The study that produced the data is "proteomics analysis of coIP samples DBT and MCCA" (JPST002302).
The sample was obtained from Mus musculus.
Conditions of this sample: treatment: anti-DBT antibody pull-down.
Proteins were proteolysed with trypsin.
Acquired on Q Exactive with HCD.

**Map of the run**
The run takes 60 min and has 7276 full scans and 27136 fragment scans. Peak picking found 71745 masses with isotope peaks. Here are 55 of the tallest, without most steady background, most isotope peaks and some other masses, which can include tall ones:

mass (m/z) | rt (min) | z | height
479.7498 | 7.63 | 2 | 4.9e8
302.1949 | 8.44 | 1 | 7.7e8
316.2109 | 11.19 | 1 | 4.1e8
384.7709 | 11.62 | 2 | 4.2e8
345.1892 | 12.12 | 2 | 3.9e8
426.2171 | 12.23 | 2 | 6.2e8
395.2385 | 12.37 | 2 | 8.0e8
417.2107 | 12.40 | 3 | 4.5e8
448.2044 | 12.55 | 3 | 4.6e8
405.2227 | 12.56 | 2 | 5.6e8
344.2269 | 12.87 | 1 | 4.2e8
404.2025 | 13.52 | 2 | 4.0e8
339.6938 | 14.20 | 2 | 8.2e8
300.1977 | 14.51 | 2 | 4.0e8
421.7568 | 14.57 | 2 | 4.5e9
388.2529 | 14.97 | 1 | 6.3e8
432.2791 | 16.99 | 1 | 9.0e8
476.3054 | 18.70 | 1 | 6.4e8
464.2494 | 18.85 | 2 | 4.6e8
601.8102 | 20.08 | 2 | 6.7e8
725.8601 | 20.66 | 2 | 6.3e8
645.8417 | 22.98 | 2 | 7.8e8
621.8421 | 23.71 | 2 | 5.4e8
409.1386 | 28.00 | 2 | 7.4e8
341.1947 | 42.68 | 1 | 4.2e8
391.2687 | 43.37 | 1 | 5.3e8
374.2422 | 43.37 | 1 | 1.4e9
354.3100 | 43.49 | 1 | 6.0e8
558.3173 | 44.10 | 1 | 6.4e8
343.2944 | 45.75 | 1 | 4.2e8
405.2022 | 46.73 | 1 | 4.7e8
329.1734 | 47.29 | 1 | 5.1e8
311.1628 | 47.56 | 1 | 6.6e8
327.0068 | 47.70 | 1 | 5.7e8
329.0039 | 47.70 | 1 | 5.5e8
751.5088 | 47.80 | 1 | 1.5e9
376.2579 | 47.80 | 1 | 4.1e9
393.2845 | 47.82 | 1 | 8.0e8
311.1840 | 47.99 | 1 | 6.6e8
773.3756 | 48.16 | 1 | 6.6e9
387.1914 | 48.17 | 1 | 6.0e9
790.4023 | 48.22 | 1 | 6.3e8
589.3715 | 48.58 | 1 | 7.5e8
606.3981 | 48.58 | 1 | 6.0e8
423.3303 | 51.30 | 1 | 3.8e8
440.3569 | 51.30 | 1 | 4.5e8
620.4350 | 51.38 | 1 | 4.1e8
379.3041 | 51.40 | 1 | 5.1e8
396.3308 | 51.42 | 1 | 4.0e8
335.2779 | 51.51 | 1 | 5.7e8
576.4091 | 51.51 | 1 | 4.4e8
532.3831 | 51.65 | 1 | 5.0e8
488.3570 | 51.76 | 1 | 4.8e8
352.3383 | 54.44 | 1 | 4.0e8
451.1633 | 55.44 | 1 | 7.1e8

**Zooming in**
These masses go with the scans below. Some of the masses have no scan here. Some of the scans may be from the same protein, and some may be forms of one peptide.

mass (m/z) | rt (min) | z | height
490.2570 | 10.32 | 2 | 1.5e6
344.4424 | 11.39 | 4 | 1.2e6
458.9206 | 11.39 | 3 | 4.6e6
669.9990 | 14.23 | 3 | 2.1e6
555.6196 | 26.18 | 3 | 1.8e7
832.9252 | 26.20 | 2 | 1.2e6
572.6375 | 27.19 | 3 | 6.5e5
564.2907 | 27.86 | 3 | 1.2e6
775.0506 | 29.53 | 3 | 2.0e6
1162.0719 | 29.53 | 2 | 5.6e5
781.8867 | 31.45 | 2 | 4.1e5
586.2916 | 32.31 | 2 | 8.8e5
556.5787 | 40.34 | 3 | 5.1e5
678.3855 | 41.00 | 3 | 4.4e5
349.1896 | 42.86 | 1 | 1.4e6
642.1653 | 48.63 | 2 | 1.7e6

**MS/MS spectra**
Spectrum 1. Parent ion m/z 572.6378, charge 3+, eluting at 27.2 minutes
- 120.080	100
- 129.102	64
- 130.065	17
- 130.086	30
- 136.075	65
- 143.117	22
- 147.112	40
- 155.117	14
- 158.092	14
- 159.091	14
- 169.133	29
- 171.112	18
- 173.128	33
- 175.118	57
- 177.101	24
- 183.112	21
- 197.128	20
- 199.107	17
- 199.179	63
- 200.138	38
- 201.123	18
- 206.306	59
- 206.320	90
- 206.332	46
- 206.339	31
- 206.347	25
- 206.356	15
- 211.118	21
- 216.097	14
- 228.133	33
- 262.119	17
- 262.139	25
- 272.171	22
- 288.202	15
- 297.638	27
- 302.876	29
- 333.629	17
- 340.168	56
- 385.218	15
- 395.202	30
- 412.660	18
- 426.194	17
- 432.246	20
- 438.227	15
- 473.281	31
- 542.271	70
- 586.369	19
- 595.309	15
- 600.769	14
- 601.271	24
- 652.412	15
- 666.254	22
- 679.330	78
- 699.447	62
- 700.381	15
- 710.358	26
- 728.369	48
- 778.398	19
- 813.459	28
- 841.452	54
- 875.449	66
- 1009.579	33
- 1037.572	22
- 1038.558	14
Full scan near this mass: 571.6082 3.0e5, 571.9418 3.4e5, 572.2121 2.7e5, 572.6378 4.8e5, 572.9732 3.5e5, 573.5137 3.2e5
Annotation: nothing assigned
Best candidate: no confident match

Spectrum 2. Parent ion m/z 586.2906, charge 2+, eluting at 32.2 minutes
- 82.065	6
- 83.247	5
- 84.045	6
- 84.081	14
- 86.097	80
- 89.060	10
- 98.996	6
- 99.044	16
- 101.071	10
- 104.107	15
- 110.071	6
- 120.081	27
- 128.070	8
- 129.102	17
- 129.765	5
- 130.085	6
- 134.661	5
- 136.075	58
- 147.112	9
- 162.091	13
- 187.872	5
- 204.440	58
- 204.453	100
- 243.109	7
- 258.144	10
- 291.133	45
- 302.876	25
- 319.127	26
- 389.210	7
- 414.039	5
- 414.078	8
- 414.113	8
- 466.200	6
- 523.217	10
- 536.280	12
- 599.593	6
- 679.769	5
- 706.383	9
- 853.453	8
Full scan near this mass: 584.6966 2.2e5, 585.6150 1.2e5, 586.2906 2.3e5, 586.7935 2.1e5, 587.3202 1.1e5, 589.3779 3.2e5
Annotation: y1 147.112, y3 389.210, y4 536.280, y6 706.383, y7 853.453, b2 319.127, b3 466.200, b4 523.217, y1-H2O 129.102, y1-NH3 130.085, y2-NH3 258.144, a1 162.091, a2 291.133, int(NQ) 243.109, imm(E-H2O) 84.045, imm(K-NH3) 84.081, imm(L/I) 86.097, imm(Q) 101.071, imm(F) 120.081, imm(Y) 136.075
Best candidate: [+26.0157]-YEFGIFNQK
Posterior probability: 0.90
Other possibilities: none found
Protein: Glycogen phosphorylase, muscle form (Pygm, Q9WUB3) (or a close relative)

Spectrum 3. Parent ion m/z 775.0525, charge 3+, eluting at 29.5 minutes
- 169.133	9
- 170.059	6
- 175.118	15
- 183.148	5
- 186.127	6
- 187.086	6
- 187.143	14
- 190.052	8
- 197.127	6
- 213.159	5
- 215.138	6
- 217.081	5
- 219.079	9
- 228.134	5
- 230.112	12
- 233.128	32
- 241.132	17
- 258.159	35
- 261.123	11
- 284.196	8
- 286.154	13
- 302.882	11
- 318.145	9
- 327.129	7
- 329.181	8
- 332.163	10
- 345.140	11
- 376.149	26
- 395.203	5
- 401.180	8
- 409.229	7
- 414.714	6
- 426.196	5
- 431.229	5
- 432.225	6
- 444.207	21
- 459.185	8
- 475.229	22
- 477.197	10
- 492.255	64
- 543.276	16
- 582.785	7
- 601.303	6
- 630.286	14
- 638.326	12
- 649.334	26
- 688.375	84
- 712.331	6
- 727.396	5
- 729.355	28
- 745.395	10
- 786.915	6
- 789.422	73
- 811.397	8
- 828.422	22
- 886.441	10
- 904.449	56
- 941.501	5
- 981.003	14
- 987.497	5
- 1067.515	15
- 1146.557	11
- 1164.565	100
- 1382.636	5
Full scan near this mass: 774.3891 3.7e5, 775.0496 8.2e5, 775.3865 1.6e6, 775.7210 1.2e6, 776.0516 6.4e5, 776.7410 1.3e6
Annotation: y1 175.118, y3 395.203, y4 492.255, y6 688.375, y7 789.422, y8 904.449, y9 1067.515, y10 1164.565, y10 2+ 582.785, y12 1382.636, b2 286.154, b3 401.180, b5 630.286, b6 729.355, b7 828.422, b8 941.501, y4-NH3 475.229, y8-H2O 886.441, y10-H2O 1146.557, b6-NH3 712.331, b7-NH3 811.397, a2 258.159, int(PV-CO) 169.133, int(PV) 197.127, int(VL) 213.159, int(DT) 217.081, int(AM[+15.9949]) 219.079, int(QV) 228.134, int(TQ) 230.112, int(PY-CO) 233.128, int(PY) 261.123, int(VLA) 284.196, int(PGY) 318.145, int(DTQ-H2O) 327.129, int(TQV) 329.181, int(LAM[+15.9949]) 332.163, int(DTQ) 345.140, int(PYD) 376.149, int(VLAM[+15.9949]) 431.229, int(VDTQ) 444.207, int(PYDT) 477.197
Best candidate: WVDTQVVLAM[+15.9949]PYDTPVPGYR
Posterior probability: 0.99
Other possibilities: none found
Protein: Glycogen phosphorylase, muscle form (Pygm, Q9WUB3)

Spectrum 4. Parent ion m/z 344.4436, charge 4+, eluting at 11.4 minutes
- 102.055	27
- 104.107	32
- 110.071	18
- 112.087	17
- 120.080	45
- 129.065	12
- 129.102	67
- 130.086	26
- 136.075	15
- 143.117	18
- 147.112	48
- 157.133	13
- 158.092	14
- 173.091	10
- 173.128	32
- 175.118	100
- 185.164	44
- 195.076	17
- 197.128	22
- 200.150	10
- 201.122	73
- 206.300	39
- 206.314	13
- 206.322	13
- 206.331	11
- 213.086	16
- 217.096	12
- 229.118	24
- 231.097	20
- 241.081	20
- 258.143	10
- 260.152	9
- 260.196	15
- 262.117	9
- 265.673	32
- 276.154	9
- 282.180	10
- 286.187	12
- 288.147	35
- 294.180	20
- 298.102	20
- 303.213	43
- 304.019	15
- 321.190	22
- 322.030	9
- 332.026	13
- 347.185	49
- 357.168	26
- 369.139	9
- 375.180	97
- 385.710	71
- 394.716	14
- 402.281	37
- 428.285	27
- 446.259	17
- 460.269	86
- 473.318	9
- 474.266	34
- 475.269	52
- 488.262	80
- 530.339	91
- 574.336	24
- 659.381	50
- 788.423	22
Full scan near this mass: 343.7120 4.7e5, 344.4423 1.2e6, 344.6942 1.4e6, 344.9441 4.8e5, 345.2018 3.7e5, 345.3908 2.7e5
Annotation: y1 175.118, y2 303.213, y3 402.281, y4 473.318, y5 530.339, y5 2+ 265.673, y6 659.381, y7 788.423, y7 2+ 394.716, b2 288.147, b3 375.180, b4 488.262, y1-NH3 158.092, y2-NH3 286.187, y6-H2O 2+ 321.190, y7-H2O 2+ 385.710, b3-H2O 357.168, a2 260.152, a3 347.185, a4 460.269, int(GA) 129.065, int(SL-CO) 173.128, int(SL) 201.122, int(VE) 229.118, imm(E) 102.055, imm(R-NH3) 112.087
Best candidate: RMSLVEEGAVKR
Posterior probability: 0.99
Other possibilities: none found
Protein: Glycogen phosphorylase, muscle form (Pygm, Q9WUB3)

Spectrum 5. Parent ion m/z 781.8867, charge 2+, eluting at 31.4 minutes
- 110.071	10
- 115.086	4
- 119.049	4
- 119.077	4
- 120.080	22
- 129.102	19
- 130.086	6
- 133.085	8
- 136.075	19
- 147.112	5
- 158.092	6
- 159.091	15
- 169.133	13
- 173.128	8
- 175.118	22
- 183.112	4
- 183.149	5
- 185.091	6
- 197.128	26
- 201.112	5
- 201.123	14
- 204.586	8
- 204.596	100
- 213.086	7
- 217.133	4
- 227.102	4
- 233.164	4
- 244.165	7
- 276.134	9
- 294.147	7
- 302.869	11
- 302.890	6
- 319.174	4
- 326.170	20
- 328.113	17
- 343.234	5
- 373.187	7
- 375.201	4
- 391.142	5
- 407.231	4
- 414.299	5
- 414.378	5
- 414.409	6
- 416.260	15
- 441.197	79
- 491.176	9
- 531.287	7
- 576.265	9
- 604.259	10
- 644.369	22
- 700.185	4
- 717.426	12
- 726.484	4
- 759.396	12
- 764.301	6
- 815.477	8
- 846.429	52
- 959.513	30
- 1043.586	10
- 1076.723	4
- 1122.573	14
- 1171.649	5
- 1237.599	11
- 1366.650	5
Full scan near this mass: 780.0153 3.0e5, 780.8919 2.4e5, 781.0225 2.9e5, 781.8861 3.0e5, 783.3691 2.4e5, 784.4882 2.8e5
Annotation: y1 175.118, y3 416.260, y4 531.287, y5 644.369, y6 759.396, y7 846.429, y8 959.513, y9 1122.573, y10 1237.599, y11 1366.650, b2 197.128, b3 326.170, b4 441.197, b5 604.259, y1-NH3 158.092, a2 169.133, a5 576.265, int(IS-CO) 173.128, int(IS-H2O) 183.112, int(IS) 201.123, imm(Y) 136.075
Best candidate: [+26.0157]-IGEDYISDLDQLR
Posterior probability: 0.90
Other possibilities: none found
Protein: Glycogen phosphorylase, muscle form (Pygm, Q9WUB3)

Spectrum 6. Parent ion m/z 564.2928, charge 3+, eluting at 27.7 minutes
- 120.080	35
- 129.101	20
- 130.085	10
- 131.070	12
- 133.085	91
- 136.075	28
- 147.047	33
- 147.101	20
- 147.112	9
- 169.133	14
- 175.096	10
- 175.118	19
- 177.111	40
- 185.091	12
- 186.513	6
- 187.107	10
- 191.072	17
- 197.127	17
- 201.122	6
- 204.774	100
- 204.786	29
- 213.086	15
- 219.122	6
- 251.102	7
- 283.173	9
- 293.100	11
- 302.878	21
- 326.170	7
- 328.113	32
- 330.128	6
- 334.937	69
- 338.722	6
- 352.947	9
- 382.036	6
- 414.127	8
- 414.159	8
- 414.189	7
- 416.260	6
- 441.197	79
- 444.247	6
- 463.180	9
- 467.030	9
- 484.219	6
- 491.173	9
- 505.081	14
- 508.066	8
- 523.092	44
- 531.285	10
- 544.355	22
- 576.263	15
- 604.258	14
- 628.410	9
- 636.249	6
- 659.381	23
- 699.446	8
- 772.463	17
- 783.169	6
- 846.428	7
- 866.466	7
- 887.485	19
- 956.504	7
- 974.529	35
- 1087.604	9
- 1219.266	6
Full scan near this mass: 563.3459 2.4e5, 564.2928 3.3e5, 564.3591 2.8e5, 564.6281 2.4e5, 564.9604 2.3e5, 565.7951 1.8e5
Compared with scan 5, the neutral mass is about 128.10 Da heavier. Shared peaks include scan 5's b2, b3, b4 and b5. Moved by the same mass: that scan's y3 to 544.355 (y4 here), y4 to 659.381 (y5 here), y5 to 772.463 (y6 here), y6 to 887.485 (y7 here), y7 to 974.529 (y8 here).
Annotation: y1 147.112, y4 544.355, y5 659.381, y6 772.463, y7 887.485, y7 2+ 444.247, y8 974.529, y9 1087.604, b2 197.127, b3 326.170, b4 441.197, b5 604.258, y1-H2O 129.101, y1-NH3 130.085, y8-H2O 956.504, a2 169.133, a5 576.263, imm(Y) 136.075
Best candidate: [+26.0157]-IGEDYISDLDQLRK
Posterior probability: 0.90
Other possibilities: none found
Protein: Glycogen phosphorylase, muscle form (Pygm, Q9WUB3)

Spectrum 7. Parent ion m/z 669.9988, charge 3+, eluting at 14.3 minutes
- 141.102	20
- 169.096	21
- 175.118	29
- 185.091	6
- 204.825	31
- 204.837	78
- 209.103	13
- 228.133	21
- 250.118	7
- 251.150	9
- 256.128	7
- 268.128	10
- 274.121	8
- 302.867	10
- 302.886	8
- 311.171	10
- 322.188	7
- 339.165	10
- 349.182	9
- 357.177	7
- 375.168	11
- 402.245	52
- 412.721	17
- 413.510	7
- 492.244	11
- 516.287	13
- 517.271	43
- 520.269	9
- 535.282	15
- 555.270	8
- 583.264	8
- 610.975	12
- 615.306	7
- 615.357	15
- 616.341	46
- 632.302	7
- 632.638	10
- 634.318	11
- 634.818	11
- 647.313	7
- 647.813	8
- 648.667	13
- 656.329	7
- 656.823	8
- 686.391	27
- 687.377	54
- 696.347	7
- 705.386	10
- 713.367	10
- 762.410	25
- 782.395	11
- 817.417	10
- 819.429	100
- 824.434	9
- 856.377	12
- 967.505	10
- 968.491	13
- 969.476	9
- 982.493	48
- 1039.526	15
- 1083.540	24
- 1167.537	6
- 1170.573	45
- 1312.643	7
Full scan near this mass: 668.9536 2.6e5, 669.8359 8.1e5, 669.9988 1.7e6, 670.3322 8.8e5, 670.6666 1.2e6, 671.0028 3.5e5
Annotation: y1 175.118, y4 402.245, y5 517.271, y6 616.341, y7 687.377, y8 824.434, y8 2+ 412.721, y10 968.491, y11 1039.526, y11 2+ 520.269, y13 1312.643, y13 2+ 656.823, y14 2+ 713.367, y16 2+ 817.417, y18 3+ 632.302, b2 228.133, b3 375.168, b5 583.264, b6 696.347, b7 856.377, y13-H2O 2+ 647.813, b3-CH4SO 311.171, b11-NH3 1167.537, a5 555.270, parent-CH4SO 3+ 648.667, int(AHL) 322.188, y18 3+ isotope 632.638
Best candidate: INM[+15.9949]AHLC[+57.0215]IAGSHAVN[+0.9840]GVAR
Posterior probability: 0.98
Other possibilities: none found
Protein: Glycogen phosphorylase, muscle form (Pygm, Q9WUB3)

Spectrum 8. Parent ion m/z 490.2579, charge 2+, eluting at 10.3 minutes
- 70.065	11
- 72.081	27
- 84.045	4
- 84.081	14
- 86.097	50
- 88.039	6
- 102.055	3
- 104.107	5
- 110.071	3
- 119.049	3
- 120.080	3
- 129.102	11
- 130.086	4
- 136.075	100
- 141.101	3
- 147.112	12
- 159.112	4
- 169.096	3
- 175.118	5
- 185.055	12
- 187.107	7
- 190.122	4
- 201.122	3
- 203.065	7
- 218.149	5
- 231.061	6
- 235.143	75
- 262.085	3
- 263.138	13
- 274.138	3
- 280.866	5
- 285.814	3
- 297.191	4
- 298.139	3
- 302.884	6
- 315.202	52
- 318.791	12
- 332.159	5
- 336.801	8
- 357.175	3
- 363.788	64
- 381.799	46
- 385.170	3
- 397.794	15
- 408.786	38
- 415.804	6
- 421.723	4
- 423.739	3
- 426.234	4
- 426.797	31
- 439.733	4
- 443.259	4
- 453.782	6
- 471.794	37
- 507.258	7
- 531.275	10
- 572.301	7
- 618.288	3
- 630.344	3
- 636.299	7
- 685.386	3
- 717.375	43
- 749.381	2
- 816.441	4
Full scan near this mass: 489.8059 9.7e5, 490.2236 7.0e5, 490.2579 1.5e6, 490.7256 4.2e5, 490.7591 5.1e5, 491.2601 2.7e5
Annotation: y1 147.112, y2 218.149, y3 315.202, y5 531.275, y6 630.344, y7 717.375, y8 816.441, b2 263.138, y1-H2O 129.102, y1-NH3 130.086, y2-NH3 201.122, y3-H2O 297.191, y4-H2O 426.234, b3-H2O 332.159, a2 235.143, int(PA-CO) 141.101, int(VS-CO) 159.112, int(PA) 169.096, int(VS) 187.107, int(SVS) 274.138, int(EPA) 298.139, int(SEPA) 385.170, imm(P) 70.065, imm(V) 72.081, imm(E-H2O) 84.045, imm(K-NH3) 84.081, imm(E) 102.055, imm(Y) 136.075
Best candidate: YVSVSEPAK
Posterior probability: 0.99
Other possibilities: none found
Protein: Phospholipase A-2-activating protein (Plaa, P27612)

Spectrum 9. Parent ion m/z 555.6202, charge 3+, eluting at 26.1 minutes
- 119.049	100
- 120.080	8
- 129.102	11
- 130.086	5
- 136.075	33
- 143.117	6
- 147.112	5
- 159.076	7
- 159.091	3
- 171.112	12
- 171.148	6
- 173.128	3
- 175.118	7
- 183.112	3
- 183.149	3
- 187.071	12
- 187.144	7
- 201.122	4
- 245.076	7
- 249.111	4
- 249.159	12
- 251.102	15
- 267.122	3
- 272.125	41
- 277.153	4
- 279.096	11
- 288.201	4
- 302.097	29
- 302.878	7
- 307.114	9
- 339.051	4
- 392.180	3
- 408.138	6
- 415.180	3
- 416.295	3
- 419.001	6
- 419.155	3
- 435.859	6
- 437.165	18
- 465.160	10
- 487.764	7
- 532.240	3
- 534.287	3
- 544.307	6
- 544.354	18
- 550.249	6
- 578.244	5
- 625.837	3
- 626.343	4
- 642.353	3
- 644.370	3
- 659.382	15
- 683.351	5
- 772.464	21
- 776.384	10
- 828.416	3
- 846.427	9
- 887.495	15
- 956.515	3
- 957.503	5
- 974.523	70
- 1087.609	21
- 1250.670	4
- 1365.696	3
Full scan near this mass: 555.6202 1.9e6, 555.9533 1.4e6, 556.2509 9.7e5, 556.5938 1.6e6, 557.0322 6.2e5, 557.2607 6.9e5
Against scan 6, the neutral mass is about 26.02 Da lighter. Recurring here: that scan's y1, y4, y5, y6, y7, y8 and y9. Moved by the same mass: that scan's b2 to 171.112, b4 to 415.180, b5 to 578.244.
Annotation: y1 147.112, y3 416.295, y4 544.354, y5 659.382, y6 772.464, y7 887.495, y8 974.523, y8 2+ 487.764, y9 1087.609, y9 2+ 544.307, y10 1250.670, y10 2+ 625.837, y11 1365.696, y11 2+ 683.351, y13 2+ 776.384, b2 171.112, b4 415.180, b5 578.244, y1-H2O 129.102, y1-NH3 130.086, y5-NH3 642.353, y8-H2O 956.515, y8-NH3 957.503, a2 143.117, a5 550.249, int(GE-CO) 159.076, int(IS-CO) 173.128, int(IS-H2O) 183.112, int(GE) 187.071, int(IS) 201.122, int(ED) 245.076, int(YI-CO) 249.159, int(DY-CO) 251.102, int(YI) 277.153, int(DY) 279.096, int(GED) 302.097, int(DYI) 392.180, int(EDY) 408.138, int(GEDY) 465.160, imm(Y) 136.075, y10 2+ isotope 626.343
Best candidate: IGEDYISDLDQLRK
Posterior probability: 0.99
Other possibilities: none found
Protein: Glycogen phosphorylase, muscle form (Pygm, Q9WUB3)

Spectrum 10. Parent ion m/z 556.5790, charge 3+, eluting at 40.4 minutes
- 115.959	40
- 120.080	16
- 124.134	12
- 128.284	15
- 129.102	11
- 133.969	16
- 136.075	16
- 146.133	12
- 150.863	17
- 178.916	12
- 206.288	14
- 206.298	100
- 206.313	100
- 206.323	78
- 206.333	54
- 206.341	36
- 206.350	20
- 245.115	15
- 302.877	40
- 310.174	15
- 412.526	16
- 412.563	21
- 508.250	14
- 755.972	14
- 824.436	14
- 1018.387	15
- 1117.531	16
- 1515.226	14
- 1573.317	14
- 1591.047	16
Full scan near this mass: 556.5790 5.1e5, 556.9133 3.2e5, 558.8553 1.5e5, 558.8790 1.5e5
Annotation: nothing assigned
Best candidate: unknown

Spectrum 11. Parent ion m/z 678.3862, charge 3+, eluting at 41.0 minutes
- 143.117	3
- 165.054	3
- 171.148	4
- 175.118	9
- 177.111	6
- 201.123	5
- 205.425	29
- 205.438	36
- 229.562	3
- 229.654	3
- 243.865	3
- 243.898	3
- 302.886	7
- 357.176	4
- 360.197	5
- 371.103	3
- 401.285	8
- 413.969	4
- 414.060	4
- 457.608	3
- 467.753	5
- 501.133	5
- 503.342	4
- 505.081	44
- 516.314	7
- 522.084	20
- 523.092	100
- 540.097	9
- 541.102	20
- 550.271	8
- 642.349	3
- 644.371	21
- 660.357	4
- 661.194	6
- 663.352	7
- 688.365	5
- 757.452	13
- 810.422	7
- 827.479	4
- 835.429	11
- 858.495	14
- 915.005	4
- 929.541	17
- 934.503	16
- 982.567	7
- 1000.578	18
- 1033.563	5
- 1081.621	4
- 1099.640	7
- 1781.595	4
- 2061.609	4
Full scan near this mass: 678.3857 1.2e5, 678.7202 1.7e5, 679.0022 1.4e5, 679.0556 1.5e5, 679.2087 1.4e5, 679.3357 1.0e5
Annotation: y1 175.118, y3 401.285, y4 516.314, y5 644.371, y6 757.452, y7 858.495, y8 929.541, y9 1000.578, y10 1099.640, b5 688.365, b6 835.429, b7 934.503, b7 2+ 467.753, b8 1033.563, y9-H2O 982.567, y10-H2O 1081.621, int(LQD) 357.176
Best candidate: [+26.0157]-LKQEYFVVAATLQDIIR
Posterior probability: 0.75
Other possibilities: none found
Protein: Glycogen phosphorylase, muscle form (Pygm, Q9WUB3) (or a close relative), if the peptide is right

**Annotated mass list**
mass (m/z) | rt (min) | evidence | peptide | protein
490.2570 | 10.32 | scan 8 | YVSVSEPAK | Plaa
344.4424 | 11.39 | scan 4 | RMSLVEEGAVKR | Pygm
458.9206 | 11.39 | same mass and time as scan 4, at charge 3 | RMSLVEEGAVKR | Pygm
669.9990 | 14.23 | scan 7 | INM[+15.9949]AHLC[+57.0215]IAGSHAVN[+0.9840]GVAR | Pygm
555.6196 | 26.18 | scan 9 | IGEDYISDLDQLRK | Pygm
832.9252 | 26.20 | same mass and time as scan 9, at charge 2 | IGEDYISDLDQLRK | Pygm
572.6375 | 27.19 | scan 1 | not assigned | -
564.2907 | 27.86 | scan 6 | [+26.0157]-IGEDYISDLDQLRK | Pygm
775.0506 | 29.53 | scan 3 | WVDTQVVLAM[+15.9949]PYDTPVPGYR | Pygm
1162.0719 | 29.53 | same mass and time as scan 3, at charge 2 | WVDTQVVLAM[+15.9949]PYDTPVPGYR | Pygm
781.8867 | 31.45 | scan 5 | [+26.0157]-IGEDYISDLDQLR | Pygm
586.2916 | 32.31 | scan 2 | [+26.0157]-YEFGIFNQK | Pygm (or a close relative)
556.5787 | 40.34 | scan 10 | not assigned | -
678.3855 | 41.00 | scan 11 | [+26.0157]-LKQEYFVVAATLQDIIR (uncertain) | Pygm (or a close relative), if the peptide is right
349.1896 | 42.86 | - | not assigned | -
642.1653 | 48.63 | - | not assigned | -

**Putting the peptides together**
- Scans 2, 3, 4, 5, 6, 7 and 9: 6 peptides of Glycogen phosphorylase, muscle form (Pygm, Q9WUB3). These scans cover residues 162-170, 216-235, 428-458 and 508-521 of its 842 residues. 1 of the peptides could also come from a close relative. Scan 11 may belong here too.